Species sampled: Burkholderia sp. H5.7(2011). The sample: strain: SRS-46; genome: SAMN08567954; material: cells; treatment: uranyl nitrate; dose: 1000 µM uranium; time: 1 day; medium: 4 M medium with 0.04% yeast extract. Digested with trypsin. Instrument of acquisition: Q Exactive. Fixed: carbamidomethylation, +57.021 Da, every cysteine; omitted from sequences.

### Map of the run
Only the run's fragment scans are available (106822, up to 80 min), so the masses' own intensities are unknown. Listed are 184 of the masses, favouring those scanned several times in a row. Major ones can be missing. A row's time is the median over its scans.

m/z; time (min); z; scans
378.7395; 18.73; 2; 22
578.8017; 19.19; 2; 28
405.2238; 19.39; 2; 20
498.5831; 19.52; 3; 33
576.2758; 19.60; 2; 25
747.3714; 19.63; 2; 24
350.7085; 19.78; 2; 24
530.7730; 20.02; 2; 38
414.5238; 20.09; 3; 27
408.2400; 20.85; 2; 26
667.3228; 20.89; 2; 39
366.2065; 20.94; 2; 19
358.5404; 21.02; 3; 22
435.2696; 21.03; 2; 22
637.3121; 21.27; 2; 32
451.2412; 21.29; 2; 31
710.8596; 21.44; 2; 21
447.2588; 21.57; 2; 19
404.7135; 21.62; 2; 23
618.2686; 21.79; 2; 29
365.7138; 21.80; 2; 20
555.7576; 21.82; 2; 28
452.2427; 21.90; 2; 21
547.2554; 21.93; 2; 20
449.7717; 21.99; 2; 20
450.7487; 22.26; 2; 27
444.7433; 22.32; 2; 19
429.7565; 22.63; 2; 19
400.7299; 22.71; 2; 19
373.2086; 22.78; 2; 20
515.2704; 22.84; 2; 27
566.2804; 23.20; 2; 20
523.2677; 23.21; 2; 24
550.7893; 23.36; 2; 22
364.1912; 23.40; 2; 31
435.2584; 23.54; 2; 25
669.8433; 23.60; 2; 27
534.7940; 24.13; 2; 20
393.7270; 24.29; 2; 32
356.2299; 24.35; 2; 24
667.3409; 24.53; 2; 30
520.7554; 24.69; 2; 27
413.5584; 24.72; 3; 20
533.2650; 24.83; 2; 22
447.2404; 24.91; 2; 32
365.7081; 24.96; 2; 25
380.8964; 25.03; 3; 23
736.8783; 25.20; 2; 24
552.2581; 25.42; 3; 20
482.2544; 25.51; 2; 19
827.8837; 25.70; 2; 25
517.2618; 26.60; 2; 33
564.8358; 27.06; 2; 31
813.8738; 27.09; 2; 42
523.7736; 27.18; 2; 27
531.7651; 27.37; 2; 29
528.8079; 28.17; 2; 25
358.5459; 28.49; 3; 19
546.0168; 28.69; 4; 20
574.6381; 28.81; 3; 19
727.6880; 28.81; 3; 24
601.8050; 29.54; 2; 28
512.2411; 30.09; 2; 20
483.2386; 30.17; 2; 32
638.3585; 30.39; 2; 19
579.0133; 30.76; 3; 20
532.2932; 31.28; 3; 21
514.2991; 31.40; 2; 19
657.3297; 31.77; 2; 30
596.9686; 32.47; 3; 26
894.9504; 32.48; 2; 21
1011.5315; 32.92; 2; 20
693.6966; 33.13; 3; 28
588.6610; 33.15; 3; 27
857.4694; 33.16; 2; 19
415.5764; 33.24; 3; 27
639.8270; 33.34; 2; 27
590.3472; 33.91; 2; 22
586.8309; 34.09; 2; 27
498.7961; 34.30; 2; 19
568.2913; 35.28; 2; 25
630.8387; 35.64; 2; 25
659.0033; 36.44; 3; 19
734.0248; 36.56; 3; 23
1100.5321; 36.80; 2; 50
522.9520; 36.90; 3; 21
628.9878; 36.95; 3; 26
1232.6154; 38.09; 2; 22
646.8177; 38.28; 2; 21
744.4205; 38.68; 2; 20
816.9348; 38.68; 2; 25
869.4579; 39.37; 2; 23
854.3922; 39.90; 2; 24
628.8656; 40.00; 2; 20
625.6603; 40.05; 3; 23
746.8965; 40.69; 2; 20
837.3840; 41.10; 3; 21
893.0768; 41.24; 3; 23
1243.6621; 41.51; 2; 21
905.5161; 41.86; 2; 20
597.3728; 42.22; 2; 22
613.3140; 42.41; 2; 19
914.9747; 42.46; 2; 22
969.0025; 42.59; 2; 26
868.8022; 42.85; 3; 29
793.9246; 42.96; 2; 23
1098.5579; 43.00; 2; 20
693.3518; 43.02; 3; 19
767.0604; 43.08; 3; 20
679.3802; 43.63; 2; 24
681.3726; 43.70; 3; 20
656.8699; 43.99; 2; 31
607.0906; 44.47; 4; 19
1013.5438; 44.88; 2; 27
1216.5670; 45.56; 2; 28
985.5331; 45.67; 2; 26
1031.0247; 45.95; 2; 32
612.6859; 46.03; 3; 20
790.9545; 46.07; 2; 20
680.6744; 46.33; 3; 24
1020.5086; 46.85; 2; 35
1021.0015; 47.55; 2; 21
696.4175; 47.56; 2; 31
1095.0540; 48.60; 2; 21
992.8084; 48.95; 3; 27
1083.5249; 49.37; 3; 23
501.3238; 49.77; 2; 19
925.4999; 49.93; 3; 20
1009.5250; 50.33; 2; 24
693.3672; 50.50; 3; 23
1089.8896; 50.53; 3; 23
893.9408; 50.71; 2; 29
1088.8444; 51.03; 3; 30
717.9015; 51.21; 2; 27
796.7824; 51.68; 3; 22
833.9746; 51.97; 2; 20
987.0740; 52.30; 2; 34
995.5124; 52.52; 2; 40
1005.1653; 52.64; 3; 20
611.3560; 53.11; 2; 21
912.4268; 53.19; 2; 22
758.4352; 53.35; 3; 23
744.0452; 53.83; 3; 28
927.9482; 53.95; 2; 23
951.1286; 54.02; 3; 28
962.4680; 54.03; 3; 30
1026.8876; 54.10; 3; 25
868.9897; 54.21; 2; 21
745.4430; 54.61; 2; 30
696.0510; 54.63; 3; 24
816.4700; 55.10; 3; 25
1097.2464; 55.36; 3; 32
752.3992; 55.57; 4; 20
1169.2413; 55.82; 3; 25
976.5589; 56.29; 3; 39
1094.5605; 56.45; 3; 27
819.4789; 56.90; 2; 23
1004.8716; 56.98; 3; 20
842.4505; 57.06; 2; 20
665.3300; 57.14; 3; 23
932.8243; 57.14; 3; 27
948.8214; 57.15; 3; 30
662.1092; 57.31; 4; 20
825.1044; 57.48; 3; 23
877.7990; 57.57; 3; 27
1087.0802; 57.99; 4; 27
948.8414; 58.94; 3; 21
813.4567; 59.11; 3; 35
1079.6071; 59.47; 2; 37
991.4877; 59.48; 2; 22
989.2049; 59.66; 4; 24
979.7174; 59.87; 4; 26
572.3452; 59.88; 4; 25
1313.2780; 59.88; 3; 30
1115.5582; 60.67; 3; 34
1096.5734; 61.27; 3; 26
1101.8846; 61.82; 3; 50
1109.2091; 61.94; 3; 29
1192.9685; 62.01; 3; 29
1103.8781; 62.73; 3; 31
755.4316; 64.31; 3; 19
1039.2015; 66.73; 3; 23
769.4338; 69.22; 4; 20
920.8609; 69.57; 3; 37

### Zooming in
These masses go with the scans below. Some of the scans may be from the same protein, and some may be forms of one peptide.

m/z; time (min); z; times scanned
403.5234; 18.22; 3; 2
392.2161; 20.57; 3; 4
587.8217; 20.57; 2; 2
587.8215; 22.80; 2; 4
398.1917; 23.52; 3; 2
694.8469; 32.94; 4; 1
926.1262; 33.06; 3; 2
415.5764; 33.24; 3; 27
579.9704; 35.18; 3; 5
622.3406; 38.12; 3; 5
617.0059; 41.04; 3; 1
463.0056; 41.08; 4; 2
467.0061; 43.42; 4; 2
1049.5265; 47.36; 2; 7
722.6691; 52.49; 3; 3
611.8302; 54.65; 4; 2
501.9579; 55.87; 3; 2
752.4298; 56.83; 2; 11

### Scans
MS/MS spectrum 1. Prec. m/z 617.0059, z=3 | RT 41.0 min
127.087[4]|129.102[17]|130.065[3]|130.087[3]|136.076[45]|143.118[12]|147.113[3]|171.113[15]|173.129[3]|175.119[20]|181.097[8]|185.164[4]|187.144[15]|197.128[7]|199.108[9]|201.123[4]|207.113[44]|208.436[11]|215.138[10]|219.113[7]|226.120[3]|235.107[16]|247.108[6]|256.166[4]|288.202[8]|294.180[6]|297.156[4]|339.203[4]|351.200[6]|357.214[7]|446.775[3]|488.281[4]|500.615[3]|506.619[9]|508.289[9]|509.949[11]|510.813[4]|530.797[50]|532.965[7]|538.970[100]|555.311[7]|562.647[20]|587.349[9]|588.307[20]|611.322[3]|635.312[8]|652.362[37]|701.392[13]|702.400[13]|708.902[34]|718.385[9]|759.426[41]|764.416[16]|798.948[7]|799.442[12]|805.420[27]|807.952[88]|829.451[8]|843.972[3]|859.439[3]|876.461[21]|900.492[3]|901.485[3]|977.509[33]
Peaks accounted for:
ion	m/z
y1	175.12
y4	508.29
y7	876.46
y9^2	530.80
y10^2	588.31
y11^2	652.36
y12^2	708.90
y13^2	759.43
y13^3	506.62
y14^2	807.95
y14^3	538.97
y15^3	562.65
b2	235.11
y7-NH3	859.44
y14-H2O^2	798.95
y14-NH3^2	799.44
a2	207.11
p-NH3^3	611.32
int PT-CO	171.11
int PT-H2O	181.10
int TL-CO	187.14
int TL-H2O	197.13
int PT	199.11
int TL	215.14
int LKD	357.21
int PTLKD	555.31
Imm-Y	136.08
Call: YAPTLKDLAPRDFVSR [0.99]
Source protein: Succinate dehydrogenase flavoprotein subunit (DPR02_30330, A0AAQ0FAA4, Burkholderia cepacia)

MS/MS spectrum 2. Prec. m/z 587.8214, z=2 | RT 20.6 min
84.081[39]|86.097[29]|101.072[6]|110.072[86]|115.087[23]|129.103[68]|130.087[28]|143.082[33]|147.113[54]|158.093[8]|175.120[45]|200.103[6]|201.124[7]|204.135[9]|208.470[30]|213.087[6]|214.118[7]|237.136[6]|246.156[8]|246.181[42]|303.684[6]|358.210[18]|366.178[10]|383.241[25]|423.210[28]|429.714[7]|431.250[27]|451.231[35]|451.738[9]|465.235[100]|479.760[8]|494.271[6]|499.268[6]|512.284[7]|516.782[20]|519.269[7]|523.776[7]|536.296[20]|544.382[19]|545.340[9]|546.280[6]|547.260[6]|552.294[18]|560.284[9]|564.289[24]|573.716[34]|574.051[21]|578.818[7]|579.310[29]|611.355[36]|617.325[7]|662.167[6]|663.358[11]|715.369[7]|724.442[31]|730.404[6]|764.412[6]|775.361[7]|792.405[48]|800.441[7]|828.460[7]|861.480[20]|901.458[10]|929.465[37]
Peaks accounted for:
ion	m/z
y1	147.11
y2	246.18
y3	383.24
y4	512.28
y5	611.36
y6	724.44
y7	861.48
y7^2	431.25
y9^2	516.78
y10^2	552.29
b2	143.08
b3	200.10
b6	564.29
b7	663.36
b8	792.41
b9	929.47
b9^2	465.24
y1-H2O	129.10
y1-NH3	130.09
y4-H2O	494.27
y8-NH3^2	479.76
b6-H2O	546.28
b6-NH3	547.26
b8-NH3	775.36
a2	115.09
a6	536.30
p-H2O^2	578.82
p-NH3^2	579.31
int HV	237.14
int VEH	366.18
Imm-K-NH3	84.08
Imm-L/I	86.10
Imm-H	110.07
Call: AAGNHIVEHVK [0.99]
Source protein: Succinate dehydrogenase flavoprotein subunit (DPR02_30330, A0AAQ0FAA4, Burkholderia cepacia)

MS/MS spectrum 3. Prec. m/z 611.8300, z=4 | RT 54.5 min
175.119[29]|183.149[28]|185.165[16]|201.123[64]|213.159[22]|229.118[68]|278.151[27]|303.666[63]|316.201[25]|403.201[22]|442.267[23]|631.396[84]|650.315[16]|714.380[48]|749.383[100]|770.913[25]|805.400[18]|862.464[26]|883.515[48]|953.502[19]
Peaks accounted for:
ion	m/z
y2	278.15
y7	749.38
y8	862.46
y13^2	714.38
y14^2	770.91
b8	805.40
b8^2	403.20
b7-H2O	650.32
Call: GVGPNKDHVLLDLSHIGAETIMK [0.90]
Source protein: Succinate dehydrogenase flavoprotein subunit (DPR02_30330, A0AAQ0FAA4, Burkholderia cepacia)

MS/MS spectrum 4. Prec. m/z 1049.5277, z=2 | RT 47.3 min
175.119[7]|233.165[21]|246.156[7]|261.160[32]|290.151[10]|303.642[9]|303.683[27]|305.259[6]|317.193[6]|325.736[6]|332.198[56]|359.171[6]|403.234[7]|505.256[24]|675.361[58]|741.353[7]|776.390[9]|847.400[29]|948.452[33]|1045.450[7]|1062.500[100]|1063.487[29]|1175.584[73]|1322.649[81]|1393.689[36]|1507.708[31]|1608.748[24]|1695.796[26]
Peaks accounted for:
ion	m/z
y1	175.12
y2	246.16
y3	317.19
y5	505.26
y7	675.36
y9	847.40
y10	948.45
y11	1062.50
y12	1175.58
y13	1322.65
y14	1393.69
y17	1695.80
b2	261.16
b3	332.20
b4	403.23
b8	776.39
a2	233.17
int FAA	290.15
Call: IFAASTNAFINTGDGLGMAAR [0.99]
Source protein: Succinate dehydrogenase flavoprotein subunit (DPR02_30330, A0AAQ0FAA4, Burkholderia cepacia)

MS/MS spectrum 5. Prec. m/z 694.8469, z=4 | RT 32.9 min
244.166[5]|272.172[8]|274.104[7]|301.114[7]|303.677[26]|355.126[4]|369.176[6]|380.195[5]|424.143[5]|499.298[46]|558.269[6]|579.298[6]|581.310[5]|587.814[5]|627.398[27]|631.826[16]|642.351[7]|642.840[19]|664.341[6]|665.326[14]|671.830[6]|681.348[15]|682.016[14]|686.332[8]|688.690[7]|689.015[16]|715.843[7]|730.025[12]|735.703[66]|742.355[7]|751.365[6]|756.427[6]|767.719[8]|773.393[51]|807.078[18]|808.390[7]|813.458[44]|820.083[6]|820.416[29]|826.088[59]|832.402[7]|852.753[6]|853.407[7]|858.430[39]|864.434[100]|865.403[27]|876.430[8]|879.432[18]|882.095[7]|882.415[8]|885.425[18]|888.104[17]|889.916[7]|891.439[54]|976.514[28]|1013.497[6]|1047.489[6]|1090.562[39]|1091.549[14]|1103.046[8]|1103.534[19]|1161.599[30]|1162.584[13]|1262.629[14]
Peaks accounted for:
ion	m/z
y4	499.30
y5	627.40
y6	756.43
y7	813.46
y8	976.51
y9	1090.56
y10	1161.60
y10^2	581.31
y11	1262.63
y11^2	631.83
y16^2	879.43
y18^3	681.35
y19^2	1103.05
y19^3	735.70
y20^3	773.39
y21^3	807.08
y22^3	826.09
y23^3	864.43
y24^3	888.10
b3	301.11
b15^2	808.39
int DGT	274.10
Call: NADGTIYQRPFGGHTANYGEKPVQR [0.99]
Source protein: Succinate dehydrogenase flavoprotein subunit (DPR02_30330, A0AAQ0FAA4, Burkholderia cepacia)

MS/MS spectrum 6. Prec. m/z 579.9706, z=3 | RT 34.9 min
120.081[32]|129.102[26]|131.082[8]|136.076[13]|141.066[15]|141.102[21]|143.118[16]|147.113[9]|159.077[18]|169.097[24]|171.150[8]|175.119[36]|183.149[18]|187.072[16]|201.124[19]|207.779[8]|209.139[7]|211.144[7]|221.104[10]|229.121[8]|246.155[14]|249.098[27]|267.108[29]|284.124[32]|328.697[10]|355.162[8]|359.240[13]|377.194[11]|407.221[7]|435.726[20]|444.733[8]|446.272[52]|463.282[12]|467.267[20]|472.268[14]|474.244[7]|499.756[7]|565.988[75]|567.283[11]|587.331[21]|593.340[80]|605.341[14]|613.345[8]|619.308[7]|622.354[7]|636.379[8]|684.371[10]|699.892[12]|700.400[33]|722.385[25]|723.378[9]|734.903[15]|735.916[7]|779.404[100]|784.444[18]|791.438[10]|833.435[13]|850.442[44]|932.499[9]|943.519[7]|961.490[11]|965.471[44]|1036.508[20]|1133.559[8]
Peaks accounted for:
ion	m/z
y1	175.12
y2	246.16
y3	359.24
y4	446.27
y5	593.34
y6	722.39
y7	779.40
y8	850.44
y9	965.47
y10	1036.51
y11	1133.56
y11^2	567.28
b2	267.11
b5	605.34
b8^2	444.73
b2-H2O	249.10
b3-H2O	377.19
b4-H2O	474.24
b5-H2O	587.33
b8-H2O^2	435.73
b10-H2O^2	499.76
int PA-CO	141.10
int AD-CO	159.08
int PA	169.10
int PL-CO	183.15
int AD	187.07
int SL	201.12
int PL	211.14
int PAD	284.12
int PADA	355.16
Imm-F	120.08
Call: EHKPLPADAGEFSLAR [0.99]
Source protein: Succinate dehydrogenase flavoprotein subunit (DPR02_30330, A0AAQ0FAA4, Burkholderia cepacia)

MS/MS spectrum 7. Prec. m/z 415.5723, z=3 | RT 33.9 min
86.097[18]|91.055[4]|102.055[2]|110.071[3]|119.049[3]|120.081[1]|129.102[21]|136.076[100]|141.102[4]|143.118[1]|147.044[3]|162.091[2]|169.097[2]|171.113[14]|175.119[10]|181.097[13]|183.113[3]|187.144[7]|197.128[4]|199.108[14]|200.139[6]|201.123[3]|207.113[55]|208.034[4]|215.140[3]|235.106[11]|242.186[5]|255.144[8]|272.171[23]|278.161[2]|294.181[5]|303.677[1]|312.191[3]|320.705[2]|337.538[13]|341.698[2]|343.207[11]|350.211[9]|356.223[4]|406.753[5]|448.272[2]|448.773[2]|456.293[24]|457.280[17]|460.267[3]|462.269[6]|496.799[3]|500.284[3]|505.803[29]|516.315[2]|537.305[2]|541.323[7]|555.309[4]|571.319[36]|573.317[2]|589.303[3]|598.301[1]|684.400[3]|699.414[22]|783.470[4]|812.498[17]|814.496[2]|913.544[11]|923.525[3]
Against scan 1, this peptide measures about 604.30 Da lighter. Shared peaks include scan 1's b2 and y1. Moved by the same mass, divided by the ion's charge: that scan's y11^2 to 350.21 (y6^2 here), y12^2 to 406.75 (y7^2 here), y13^2 to 457.28 (y8^2 here), y14^2 to 505.80 (y9^2 here), y14^3 to 337.54 (y9^3 here).
Peaks accounted for:
ion	m/z
y1	175.12
y2	272.17
y3	343.21
y4	456.29
y5	571.32
y6	699.41
y6^2	350.21
y7	812.50
y7^2	406.75
y8	913.54
y8^2	457.28
y9^2	505.80
y9^3	337.54
y10^2	541.32
b2	235.11
y2-NH3	255.14
y6-NH3^2	341.70
y8-H2O^2	448.27
y9-H2O^2	496.80
a2	207.11
int AP-CO	141.10
int AP	169.10
int PT-CO	171.11
int PT-H2O	181.10
int TL-CO	187.14
int TL-H2O	197.13
int PT	199.11
int TL	215.14
int LK	242.19
int PTL-H2O	294.18
int PTL	312.19
Imm-L/I	86.10
Imm-Y	136.08
y8-H2O^2 iso1	448.77
Call: YAPTLKDLAPR [0.99]
Source protein: Succinate dehydrogenase flavoprotein subunit (DPR02_30330, A0AAQ0FAA4, Burkholderia cepacia)

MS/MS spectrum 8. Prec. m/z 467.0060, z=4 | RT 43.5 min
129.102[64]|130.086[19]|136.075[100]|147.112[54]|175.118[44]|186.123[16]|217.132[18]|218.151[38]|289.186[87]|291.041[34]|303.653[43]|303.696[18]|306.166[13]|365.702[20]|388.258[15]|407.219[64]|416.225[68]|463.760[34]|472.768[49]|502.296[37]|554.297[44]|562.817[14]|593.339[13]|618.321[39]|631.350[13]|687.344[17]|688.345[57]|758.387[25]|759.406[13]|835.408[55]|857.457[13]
Peaks accounted for:
ion	m/z
y1	147.11
y2	218.15
y3	289.19
y4	388.26
y5	502.30
b6	593.34
b7^2	365.70
b8^2	416.23
b9^2	472.77
b10^2	554.30
b11^2	618.32
y1-H2O	129.10
y1-NH3	130.09
b8-H2O^2	407.22
b9-H2O^2	463.76
Imm-Y	136.08
Call: TGHALLHTLYQQNVAAK [0.99]
Source protein: a variant or close relative of Succinate dehydrogenase flavoprotein subunit (DPR02_30330, A0AAQ0FAA4, Burkholderia cepacia)

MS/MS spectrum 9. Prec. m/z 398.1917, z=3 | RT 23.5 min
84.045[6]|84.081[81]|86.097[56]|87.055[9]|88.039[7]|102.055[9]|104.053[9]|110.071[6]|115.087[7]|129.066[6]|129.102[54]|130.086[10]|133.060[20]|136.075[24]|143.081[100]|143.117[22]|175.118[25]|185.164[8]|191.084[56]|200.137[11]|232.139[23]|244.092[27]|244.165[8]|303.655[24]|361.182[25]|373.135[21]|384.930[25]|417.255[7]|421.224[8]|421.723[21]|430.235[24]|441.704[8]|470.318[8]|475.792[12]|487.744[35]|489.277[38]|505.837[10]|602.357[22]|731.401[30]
Peaks accounted for:
ion	m/z
y1	175.12
y2	232.14
y3	361.18
y4	489.28
y5	602.36
y6	731.40
y7^2	430.24
y8^2	487.74
y7-H2O^2	421.22
y7-NH3^2	421.72
a2	191.08
int DQ	244.09
int DQE	373.14
Imm-E-H2O	84.05
Imm-K-NH3	84.08
Imm-L/I	86.10
Imm-D	88.04
Imm-E	102.06
Imm-M	104.05
Call: SMDQEIKEGR [0.99]
Source protein: Succinate dehydrogenase flavoprotein subunit (DPR02_30330, A0AAQ0FAA4, Burkholderia cepacia)

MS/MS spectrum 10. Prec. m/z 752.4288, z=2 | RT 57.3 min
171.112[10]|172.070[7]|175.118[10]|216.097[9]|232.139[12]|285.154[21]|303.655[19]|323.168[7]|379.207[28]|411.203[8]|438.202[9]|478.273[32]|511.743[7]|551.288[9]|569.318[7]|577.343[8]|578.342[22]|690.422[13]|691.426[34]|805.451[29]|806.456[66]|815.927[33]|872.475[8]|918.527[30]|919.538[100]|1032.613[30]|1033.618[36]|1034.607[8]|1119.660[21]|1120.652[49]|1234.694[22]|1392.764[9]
Peaks accounted for:
ion	m/z
y1	175.12
y2	232.14
y3	379.21
y4	478.27
y5	577.34
y6	690.42
y7	805.45
y8	918.53
b2	171.11
Call: LGTNSLLDLVVFGR [0.99]
Source protein: Succinate dehydrogenase flavoprotein subunit (DPR02_30330, A0AAQ0FAA4, Burkholderia cepacia)

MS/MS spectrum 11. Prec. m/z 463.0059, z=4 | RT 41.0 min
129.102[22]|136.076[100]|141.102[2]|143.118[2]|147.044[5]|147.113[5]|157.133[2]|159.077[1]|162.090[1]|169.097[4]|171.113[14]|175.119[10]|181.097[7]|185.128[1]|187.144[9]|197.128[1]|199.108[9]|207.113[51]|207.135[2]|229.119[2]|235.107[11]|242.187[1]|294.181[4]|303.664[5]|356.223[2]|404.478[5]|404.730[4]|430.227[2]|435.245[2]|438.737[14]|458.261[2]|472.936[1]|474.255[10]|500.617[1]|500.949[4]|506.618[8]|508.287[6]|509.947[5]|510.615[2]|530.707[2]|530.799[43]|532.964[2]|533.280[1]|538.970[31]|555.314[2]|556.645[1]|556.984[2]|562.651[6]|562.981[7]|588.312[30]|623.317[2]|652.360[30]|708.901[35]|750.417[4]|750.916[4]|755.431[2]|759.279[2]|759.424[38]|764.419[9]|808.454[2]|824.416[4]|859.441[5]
Same neutral mass as scan 1, in a different charge state and at about the same time. Shared peaks include scan 1's y9^2, y10^2, y11^2, y12^2, y13^2, y13^3, y14^3 and y15^3.
Peaks accounted for:
ion	m/z
y1	175.12
y4	508.29
y5	623.32
y7^2	438.74
y8^2	474.26
y9^2	530.80
y10^2	588.31
y11^2	652.36
y11^3	435.25
y12^2	708.90
y12^3	472.94
y13^2	759.42
y13^3	506.62
y14^3	538.97
y14^4	404.48
y15^3	562.65
b2	235.11
y7-NH3	859.44
y7-NH3^2	430.23
y13-H2O^2	750.42
y13-NH3^2	750.92
a2	207.11
int AP-CO	141.10
int LA-CO	157.13
int AP	169.10
int PT-CO	171.11
int PT-H2O	181.10
int LA	185.13
int PT	199.11
int DL	229.12
int LK	242.19
int TLKD	458.26
int PTLKD	555.31
Imm-Y	136.08
y14^4 iso1	404.73
y15^3 iso1	562.98
Call: YAPTLKDLAPRDFVSR [0.99]
Source protein: Succinate dehydrogenase flavoprotein subunit (DPR02_30330, A0AAQ0FAA4, Burkholderia cepacia)

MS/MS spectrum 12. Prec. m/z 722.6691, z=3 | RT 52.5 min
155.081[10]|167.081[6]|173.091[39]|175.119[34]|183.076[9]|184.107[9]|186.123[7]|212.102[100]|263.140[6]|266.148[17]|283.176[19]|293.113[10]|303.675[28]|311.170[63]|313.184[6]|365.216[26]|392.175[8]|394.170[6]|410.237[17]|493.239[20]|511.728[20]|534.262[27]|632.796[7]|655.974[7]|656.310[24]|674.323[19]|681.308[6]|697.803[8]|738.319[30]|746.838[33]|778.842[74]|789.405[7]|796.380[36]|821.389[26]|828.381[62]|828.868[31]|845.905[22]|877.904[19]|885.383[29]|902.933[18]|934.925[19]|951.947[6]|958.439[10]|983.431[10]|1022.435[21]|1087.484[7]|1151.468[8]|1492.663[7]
Peaks accounted for:
ion	m/z
y1	175.12
y4	534.26
y5	681.31
y6	738.32
y7	885.38
y8	1022.44
y8^2	511.73
y9	1151.47
y10^2	632.80
y12^2	778.84
y13^2	828.38
y14^2	877.90
y15^2	934.93
y16^3	655.97
y6-CH4SO	674.32
y7-CH4SO	821.39
y9-CH4SO	1087.48
y12-CH4SO^2	746.84
y13-CH4SO^2	796.38
y14-CH4SO^2	845.91
y15-CH4SO^2	902.93
b2-H2O	183.08
b4-H2O	394.17
b5-H2O	493.24
a2	173.09
int PN-CO	184.11
int PN	212.10
int VY	263.14
int YE	293.11
int PNV	311.17
int NVV	313.18
int PNVV	410.24
Call: EAPNVVYELEHFGM[+15.9949]PFDR [0.99]
Source protein: Succinate dehydrogenase flavoprotein subunit (DPR02_30330, A0AAQ0FAA4, Burkholderia cepacia)

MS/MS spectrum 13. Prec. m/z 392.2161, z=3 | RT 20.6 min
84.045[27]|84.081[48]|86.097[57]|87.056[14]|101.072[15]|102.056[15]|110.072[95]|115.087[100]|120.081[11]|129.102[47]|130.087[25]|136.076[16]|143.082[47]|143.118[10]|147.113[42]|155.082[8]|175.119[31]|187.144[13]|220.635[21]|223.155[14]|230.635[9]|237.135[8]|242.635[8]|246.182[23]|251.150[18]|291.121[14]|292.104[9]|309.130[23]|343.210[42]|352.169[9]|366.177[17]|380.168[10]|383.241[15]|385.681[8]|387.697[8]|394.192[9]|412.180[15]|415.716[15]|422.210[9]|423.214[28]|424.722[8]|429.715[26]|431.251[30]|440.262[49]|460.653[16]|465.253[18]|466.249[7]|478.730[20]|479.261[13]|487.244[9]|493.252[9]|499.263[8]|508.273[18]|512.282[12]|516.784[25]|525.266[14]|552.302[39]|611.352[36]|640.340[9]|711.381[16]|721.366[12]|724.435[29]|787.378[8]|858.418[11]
Same neutral mass as scan 2, at another charge and at about the same time. The peaks in common include that scan's y2, y3, y4, y5, y6, y7^2, y9^2 and y10^2.
Peaks accounted for:
ion	m/z
y1	147.11
y2	246.18
y3	383.24
y4	512.28
y5	611.35
y6	724.44
y7^2	431.25
y9^2	516.78
y10^2	552.30
b2	143.08
y1-H2O	129.10
y1-NH3	130.09
y9-NH3^2	508.27
b8-H2O^2	387.70
a2	115.09
int HI-CO	223.16
int HV	237.14
int HI	251.15
int GNH	309.13
int VEH	366.18
int AGNH	380.17
int HIVE	479.26
Imm-E-H2O	84.05
Imm-K-NH3	84.08
Imm-L/I	86.10
Imm-N	87.06
Imm-E	102.06
Imm-H	110.07
Call: AAGNHIVEHVK [0.99]
Source protein: Succinate dehydrogenase flavoprotein subunit (DPR02_30330, A0AAQ0FAA4, Burkholderia cepacia)

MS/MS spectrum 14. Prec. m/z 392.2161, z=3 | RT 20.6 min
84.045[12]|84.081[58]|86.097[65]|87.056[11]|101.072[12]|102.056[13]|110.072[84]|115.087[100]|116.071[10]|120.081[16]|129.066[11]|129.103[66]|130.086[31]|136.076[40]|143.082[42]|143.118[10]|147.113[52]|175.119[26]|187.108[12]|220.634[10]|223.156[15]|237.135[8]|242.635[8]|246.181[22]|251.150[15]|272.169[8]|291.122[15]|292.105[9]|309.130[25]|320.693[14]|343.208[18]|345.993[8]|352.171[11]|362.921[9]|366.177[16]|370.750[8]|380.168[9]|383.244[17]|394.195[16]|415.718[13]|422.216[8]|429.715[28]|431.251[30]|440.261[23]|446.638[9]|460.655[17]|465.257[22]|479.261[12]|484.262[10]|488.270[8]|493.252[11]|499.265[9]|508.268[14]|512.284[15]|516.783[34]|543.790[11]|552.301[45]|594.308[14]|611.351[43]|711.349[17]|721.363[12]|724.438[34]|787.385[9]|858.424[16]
The same precursor as scan 13 and at about the same time. Recurring here: scan 13's y2, y3, y4, y5, y6, y7^2, y9^2 and y10^2.
Peaks accounted for:
ion	m/z
y1	147.11
y2	246.18
y3	383.24
y4	512.28
y5	611.35
y6	724.44
y7^2	431.25
y8^2	488.27
y9^2	516.78
y10^2	552.30
b2	143.08
y1-H2O	129.10
y1-NH3	130.09
y9-NH3^2	508.27
y10-NH3^2	543.79
a2	115.09
int AG-CO	101.07
int AG	129.07
int HI-CO	223.16
int HV	237.14
int HI	251.15
int GNH	309.13
int VEH	366.18
int AGNH	380.17
int GNHI	422.22
int HIVE	479.26
Imm-E-H2O	84.05
Imm-K-NH3	84.08
Imm-L/I	86.10
Imm-N	87.06
Imm-E	102.06
Imm-H	110.07
Call: AAGNHIVEHVK [0.99]
Source protein: Succinate dehydrogenase flavoprotein subunit (DPR02_30330, A0AAQ0FAA4, Burkholderia cepacia)

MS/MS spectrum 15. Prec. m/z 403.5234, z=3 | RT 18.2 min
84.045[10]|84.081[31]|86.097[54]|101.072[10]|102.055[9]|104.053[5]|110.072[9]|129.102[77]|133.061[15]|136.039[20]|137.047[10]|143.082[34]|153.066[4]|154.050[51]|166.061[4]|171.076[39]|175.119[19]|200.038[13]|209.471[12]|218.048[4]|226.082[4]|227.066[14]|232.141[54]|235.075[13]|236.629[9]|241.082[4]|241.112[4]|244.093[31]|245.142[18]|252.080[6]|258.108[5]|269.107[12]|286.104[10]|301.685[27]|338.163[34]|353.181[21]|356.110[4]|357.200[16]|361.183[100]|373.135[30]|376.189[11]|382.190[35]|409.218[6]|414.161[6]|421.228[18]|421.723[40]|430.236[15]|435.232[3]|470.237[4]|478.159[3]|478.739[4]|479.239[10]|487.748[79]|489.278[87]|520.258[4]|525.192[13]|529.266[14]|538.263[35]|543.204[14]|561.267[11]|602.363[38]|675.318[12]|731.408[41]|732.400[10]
Against scan 9, the neutral mass is about 16.00 Da heavier. The peaks in common include that scan's y1, y2, y3, y4, y5, y6, y7^2 and y8^2.
Peaks accounted for:
ion	m/z
y1	175.12
y2	232.14
y3	361.18
y4	489.28
y4^2	245.14
y5	602.36
y5^2	301.69
y6	731.41
y7^2	430.24
y8^2	487.75
y9^2	561.27
b2	235.08
b4	478.16
y4-NH3^2	236.63
y6-H2O^2	357.20
y7-H2O^2	421.23
y7-NH3^2	421.72
y8-H2O^2	478.74
y8-NH3^2	479.24
y9-CH4SO^2	529.27
b2-CH4SO	171.08
b3-CH4SO	286.10
b4-CH4SO	414.16
b5-CH4SO	543.20
p-CH4SO^3	382.19
int DQ	244.09
int QE	258.11
int DQE	373.14
Imm-E-H2O	84.05
Imm-K-NH3	84.08
Imm-L/I	86.10
Imm-Q	101.07
Imm-E	102.06
Imm-M	104.05
Call: SM[+15.9949]DQEIKEGR [0.99]
Source protein: Succinate dehydrogenase flavoprotein subunit (DPR02_30330, A0AAQ0FAA4, Burkholderia cepacia)

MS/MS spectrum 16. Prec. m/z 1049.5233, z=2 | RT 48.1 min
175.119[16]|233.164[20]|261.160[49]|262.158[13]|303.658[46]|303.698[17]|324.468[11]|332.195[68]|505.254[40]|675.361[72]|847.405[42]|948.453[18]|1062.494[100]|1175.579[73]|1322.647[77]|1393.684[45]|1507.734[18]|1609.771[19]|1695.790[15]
The same precursor as scan 4. The peaks in common include scan 4's y7, y9, y10, y11, y12, y13, y14 and y17.
Peaks accounted for:
ion	m/z
y1	175.12
y5	505.25
y7	675.36
y9	847.41
y10	948.45
y11	1062.49
y12	1175.58
y13	1322.65
y14	1393.68
y15	1507.73
y17	1695.79
b2	261.16
b3	332.20
a2	233.16
Call: IFAASTNAFINTGDGLGMAAR [0.99]
Source protein: Succinate dehydrogenase flavoprotein subunit (DPR02_30330, A0AAQ0FAA4, Burkholderia cepacia)

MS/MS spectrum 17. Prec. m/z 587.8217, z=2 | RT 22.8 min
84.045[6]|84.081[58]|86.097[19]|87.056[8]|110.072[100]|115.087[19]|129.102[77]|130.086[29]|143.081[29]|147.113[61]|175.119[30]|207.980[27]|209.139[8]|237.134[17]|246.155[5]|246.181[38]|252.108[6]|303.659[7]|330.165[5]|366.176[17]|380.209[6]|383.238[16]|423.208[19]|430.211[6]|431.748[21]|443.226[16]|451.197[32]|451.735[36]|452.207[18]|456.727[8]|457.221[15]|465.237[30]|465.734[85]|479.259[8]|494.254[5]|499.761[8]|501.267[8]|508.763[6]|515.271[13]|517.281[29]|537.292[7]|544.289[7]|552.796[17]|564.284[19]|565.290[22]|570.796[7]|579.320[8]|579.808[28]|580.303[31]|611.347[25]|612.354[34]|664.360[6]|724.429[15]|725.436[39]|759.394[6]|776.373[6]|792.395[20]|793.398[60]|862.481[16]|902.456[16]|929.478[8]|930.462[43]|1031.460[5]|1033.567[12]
The same precursor as scan 2, but 2 min later. Recurring here: scan 2's b6, b8, b9^2, y1, y2, y3, y5 and y6.
Peaks accounted for:
ion	m/z
y1	147.11
y2	246.18
y3	383.24
y5	611.35
y6	724.43
b2	143.08
b5	451.20
b6	564.28
b8	792.40
b9^2	465.24
y1-H2O	129.10
y1-NH3	130.09
y8-H2O^2	479.26
a2	115.09
a5	423.21
int VEH	366.18
Imm-E-H2O	84.05
Imm-K-NH3	84.08
Imm-L/I	86.10
Imm-N	87.06
Imm-H	110.07
Call: AAGNHIVEHVK [0.99]
Source protein: Succinate dehydrogenase flavoprotein subunit (DPR02_30330, A0AAQ0FAA4, Burkholderia cepacia)

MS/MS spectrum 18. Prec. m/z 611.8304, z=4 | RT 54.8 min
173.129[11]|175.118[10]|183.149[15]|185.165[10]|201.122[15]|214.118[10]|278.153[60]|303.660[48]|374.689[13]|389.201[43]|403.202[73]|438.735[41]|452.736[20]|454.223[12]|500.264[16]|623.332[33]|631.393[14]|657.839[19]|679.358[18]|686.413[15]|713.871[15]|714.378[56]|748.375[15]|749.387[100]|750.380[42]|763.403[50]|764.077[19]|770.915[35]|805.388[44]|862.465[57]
Same precursor as scan 3 and at about the same time. Recurring here: scan 3's b8, b8^2, y2, y7, y8, y13^2 and y14^2.
Peaks accounted for:
ion	m/z
y2	278.15
y7	749.39
y8	862.47
y9^2	500.26
y12^2	657.84
y13^2	714.38
y14^2	770.92
y21^3	763.40
b3	214.12
b8	805.39
b8^2	403.20
b9^2	452.74
b12^2	623.33
int LS-CO	173.13
int LS	201.12
Call: GVGPNKDHVLLDLSHIGAETIMK [0.99]
Source protein: Succinate dehydrogenase flavoprotein subunit (DPR02_30330, A0AAQ0FAA4, Burkholderia cepacia)

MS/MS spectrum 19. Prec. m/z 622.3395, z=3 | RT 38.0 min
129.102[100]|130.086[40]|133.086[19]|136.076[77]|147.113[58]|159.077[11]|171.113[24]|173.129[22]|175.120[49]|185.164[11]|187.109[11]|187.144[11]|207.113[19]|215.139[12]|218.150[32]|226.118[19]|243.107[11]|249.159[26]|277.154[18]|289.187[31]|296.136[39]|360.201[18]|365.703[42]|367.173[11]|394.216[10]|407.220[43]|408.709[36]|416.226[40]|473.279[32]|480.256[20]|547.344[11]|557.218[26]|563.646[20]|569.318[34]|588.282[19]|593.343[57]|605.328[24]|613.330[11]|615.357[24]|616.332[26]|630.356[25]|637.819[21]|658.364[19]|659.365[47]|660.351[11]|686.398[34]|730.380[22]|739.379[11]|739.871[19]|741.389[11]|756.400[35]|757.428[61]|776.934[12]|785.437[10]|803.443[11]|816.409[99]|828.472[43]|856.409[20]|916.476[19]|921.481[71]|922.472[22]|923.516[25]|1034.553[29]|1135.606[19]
Same neutral mass as scan 8, in a different charge state, but 5 min earlier. Shared peaks include scan 8's b6, b7^2, b8^2, y1, y2 and y3.
Peaks accounted for:
ion	m/z
y1	147.11
y2	218.15
y3	289.19
y6	630.36
y8	921.48
y9	1034.55
y10	1135.61
y14^2	785.44
b2	159.08
b3	296.14
b4	367.17
b5	480.26
b6	593.34
b7^2	365.70
b8^2	416.23
b13^2	739.38
y1-H2O	129.10
y1-NH3	130.09
y6-NH3	613.33
y7-NH3	741.39
y14-NH3^2	776.93
b8-H2O^2	407.22
b13-H2O^2	730.38
p-H2O^3	616.33
int VA	171.11
int TL-CO	187.14
int TL	215.14
int QN	243.11
int LY-CO	249.16
int LY	277.15
Imm-Y	136.08
Call: TGHALLHTLYQQNVAAK [0.99]
Source protein: a variant or close relative of Succinate dehydrogenase flavoprotein subunit (DPR02_30330, A0AAQ0FAA4, Burkholderia cepacia)

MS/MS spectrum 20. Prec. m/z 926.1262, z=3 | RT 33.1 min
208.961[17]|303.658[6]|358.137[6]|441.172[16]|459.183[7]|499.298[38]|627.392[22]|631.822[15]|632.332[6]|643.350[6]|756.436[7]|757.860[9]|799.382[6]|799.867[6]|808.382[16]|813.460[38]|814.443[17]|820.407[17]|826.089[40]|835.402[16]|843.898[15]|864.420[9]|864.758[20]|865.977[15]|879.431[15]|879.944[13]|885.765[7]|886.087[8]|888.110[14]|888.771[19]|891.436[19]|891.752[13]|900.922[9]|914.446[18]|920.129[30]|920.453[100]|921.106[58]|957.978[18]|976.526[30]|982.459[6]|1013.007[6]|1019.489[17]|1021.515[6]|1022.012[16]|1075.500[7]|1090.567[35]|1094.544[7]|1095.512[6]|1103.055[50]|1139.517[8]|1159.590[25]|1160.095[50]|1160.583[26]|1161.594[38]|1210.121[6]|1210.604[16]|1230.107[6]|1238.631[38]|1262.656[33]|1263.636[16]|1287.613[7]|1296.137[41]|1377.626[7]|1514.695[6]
The same neutral mass as scan 5, at another charge and at about the same time. Recurring here: scan 5's y9, y10, y11, y11^2, y16^2, y19^2, y22^3 and y24^3.
Peaks accounted for:
ion	m/z
y4	499.30
y5	627.39
y6	756.44
y7	813.46
y8	976.53
y9	1090.57
y10	1161.59
y11	1262.66
y11^2	631.82
y16^2	879.43
y18^2	1021.52
y19^2	1103.06
y20^2	1159.59
y21^2	1210.12
y22^2	1238.63
y22^3	826.09
y23^2	1296.14
y24^3	888.11
b4	358.14
b5	459.18
b9	1019.49
b11	1263.64
b14	1514.70
b14^2	757.86
b15^2	808.38
b16^2	843.90
b17^2	900.92
b18^2	982.46
b20^2	1075.50
b21^2	1139.52
y18-NH3^2	1013.01
y19-NH3^2	1094.54
y22-NH3^2	1230.11
y23-NH3^2	1287.61
b5-H2O	441.17
b15-H2O^2	799.38
b15-NH3^2	799.87
b16-NH3^2	835.40
p-H2O^3	920.13
p-NH3^3	920.45
y20^2 iso1	1160.10
Call: NADGTIYQRPFGGHTANYGEKPVQR [0.99]
Source protein: Succinate dehydrogenase flavoprotein subunit (DPR02_30330, A0AAQ0FAA4, Burkholderia cepacia)

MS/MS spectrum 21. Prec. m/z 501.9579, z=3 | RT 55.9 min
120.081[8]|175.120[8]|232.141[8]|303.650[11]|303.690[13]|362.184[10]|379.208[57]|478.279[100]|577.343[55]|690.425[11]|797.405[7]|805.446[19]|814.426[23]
Same neutral mass as scan 10, at another charge. Recurring here: scan 10's y1, y2, y3, y4, y5, y6 and y7.
Peaks accounted for:
ion	m/z
y1	175.12
y2	232.14
y3	379.21
y4	478.28
y5	577.34
y6	690.43
y7	805.45
b8	814.43
y3-NH3	362.18
b8-NH3	797.41
Imm-F	120.08
Call: LGTNSLLDLVVFGR [0.99]
Source protein: Succinate dehydrogenase flavoprotein subunit (DPR02_30330, A0AAQ0FAA4, Burkholderia cepacia)

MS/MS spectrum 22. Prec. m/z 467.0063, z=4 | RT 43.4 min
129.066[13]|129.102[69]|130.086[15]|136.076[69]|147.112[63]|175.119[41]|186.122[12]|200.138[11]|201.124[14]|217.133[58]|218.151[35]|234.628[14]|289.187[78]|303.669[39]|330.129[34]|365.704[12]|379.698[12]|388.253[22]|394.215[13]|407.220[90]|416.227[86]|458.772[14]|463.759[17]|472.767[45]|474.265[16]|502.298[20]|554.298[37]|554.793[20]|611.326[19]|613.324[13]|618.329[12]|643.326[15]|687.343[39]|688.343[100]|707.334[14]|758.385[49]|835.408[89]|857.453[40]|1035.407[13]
The same neutral mass as scan 19, in a different charge state, but 5 min later. Recurring here: scan 19's b7^2, b8^2, y1, y2 and y3.
Peaks accounted for:
ion	m/z
y1	147.11
y2	218.15
y3	289.19
y4	388.25
y5	502.30
b7^2	365.70
b8^2	416.23
b9^2	472.77
b10^2	554.30
b11^2	618.33
y1-H2O	129.10
y1-NH3	130.09
y2-H2O	200.14
y2-NH3	201.12
y6-NH3	613.32
b8-H2O^2	407.22
b9-H2O^2	463.76
Imm-Y	136.08
Call: TGHALLHTLYQQNVAAK [0.99]
Source protein: a variant or close relative of Succinate dehydrogenase flavoprotein subunit (DPR02_30330, A0AAQ0FAA4, Burkholderia cepacia)

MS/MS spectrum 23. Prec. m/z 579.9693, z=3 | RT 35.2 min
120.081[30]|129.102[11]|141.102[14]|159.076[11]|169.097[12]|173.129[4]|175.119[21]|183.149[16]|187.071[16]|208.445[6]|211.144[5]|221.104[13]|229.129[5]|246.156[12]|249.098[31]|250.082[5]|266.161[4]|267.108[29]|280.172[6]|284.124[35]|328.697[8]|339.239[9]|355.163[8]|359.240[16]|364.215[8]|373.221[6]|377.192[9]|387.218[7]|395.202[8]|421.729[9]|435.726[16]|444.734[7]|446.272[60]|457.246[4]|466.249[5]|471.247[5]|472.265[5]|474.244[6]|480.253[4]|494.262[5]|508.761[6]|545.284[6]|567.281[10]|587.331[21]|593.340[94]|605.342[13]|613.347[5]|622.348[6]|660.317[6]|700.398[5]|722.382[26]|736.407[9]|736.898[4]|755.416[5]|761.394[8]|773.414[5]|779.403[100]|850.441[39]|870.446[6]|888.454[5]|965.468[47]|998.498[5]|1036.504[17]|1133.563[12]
The same precursor as scan 6 and at about the same time. The peaks in common include that scan's y5, y6, y7, y8, y9, y10, y11 and y11^2.
Peaks accounted for:
ion	m/z
y1	175.12
y2	246.16
y3	359.24
y4	446.27
y5	593.34
y6	722.38
y7	779.40
y8	850.44
y9	965.47
y10	1036.50
y11	1133.56
y11^2	567.28
b2	267.11
b3	395.20
b5	605.34
b7^2	387.22
b8	888.45
b8^2	444.73
b9^2	480.25
b10^2	508.76
y2-NH3	229.13
y7-H2O	761.39
b2-H2O	249.10
b3-H2O	377.19
b4-H2O	474.24
b5-H2O	587.33
b7-H2O	755.42
b8-H2O	870.45
b8-H2O^2	435.73
b9-H2O^2	471.25
b10-H2O	998.50
int PA-CO	141.10
int AD-CO	159.08
int PA	169.10
int PL-CO	183.15
int AD	187.07
int PL	211.14
int HK	266.16
int PAD	284.12
int KPL	339.24
int PADA	355.16
int PLPAD	494.26
Imm-F	120.08
Call: EHKPLPADAGEFSLAR [0.99]
Source protein: Succinate dehydrogenase flavoprotein subunit (DPR02_30330, A0AAQ0FAA4, Burkholderia cepacia)

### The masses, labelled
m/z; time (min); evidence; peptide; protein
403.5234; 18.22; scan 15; SM[+15.9949]DQEIKEGR; Succinate dehydrogenase flavoprotein subunit (A0AAQ0FAA4)
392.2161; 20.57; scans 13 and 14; AAGNHIVEHVK; Succinate dehydrogenase flavoprotein subunit (A0AAQ0FAA4)
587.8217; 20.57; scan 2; AAGNHIVEHVK; Succinate dehydrogenase flavoprotein subunit (A0AAQ0FAA4)
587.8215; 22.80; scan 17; AAGNHIVEHVK; Succinate dehydrogenase flavoprotein subunit (A0AAQ0FAA4)
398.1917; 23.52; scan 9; SMDQEIKEGR; Succinate dehydrogenase flavoprotein subunit (A0AAQ0FAA4)
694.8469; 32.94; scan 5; NADGTIYQRPFGGHTANYGEKPVQR; Succinate dehydrogenase flavoprotein subunit (A0AAQ0FAA4)
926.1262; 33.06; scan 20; NADGTIYQRPFGGHTANYGEKPVQR; Succinate dehydrogenase flavoprotein subunit (A0AAQ0FAA4)
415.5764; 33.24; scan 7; YAPTLKDLAPR; Succinate dehydrogenase flavoprotein subunit (A0AAQ0FAA4)
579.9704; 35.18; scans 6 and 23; EHKPLPADAGEFSLAR; Succinate dehydrogenase flavoprotein subunit (A0AAQ0FAA4)
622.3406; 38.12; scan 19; TGHALLHTLYQQNVAAK; a variant or close relative of Succinate dehydrogenase flavoprotein subunit (A0AAQ0FAA4)
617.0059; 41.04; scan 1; YAPTLKDLAPRDFVSR; Succinate dehydrogenase flavoprotein subunit (A0AAQ0FAA4)
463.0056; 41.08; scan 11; YAPTLKDLAPRDFVSR; Succinate dehydrogenase flavoprotein subunit (A0AAQ0FAA4)
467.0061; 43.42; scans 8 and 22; TGHALLHTLYQQNVAAK; a variant or close relative of Succinate dehydrogenase flavoprotein subunit (A0AAQ0FAA4)
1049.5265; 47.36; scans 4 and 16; IFAASTNAFINTGDGLGMAAR; Succinate dehydrogenase flavoprotein subunit (A0AAQ0FAA4)
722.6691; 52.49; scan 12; EAPNVVYELEHFGM[+15.9949]PFDR; Succinate dehydrogenase flavoprotein subunit (A0AAQ0FAA4)
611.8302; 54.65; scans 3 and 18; GVGPNKDHVLLDLSHIGAETIMK; Succinate dehydrogenase flavoprotein subunit (A0AAQ0FAA4)
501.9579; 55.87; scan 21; LGTNSLLDLVVFGR; Succinate dehydrogenase flavoprotein subunit (A0AAQ0FAA4)
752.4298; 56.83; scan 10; LGTNSLLDLVVFGR; Succinate dehydrogenase flavoprotein subunit (A0AAQ0FAA4)

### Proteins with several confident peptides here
- Scans 1, 2, 3, 4, 5, 6, 7, 8, 9, 10, 11, 12, 13, 14, 15, 16, 17, 18, 19, 20, 21, 22 and 23: 11 peptides of Succinate dehydrogenase flavoprotein subunit (DPR02_30330, A0AAQ0FAA4, Burkholderia cepacia) or of its close relatives.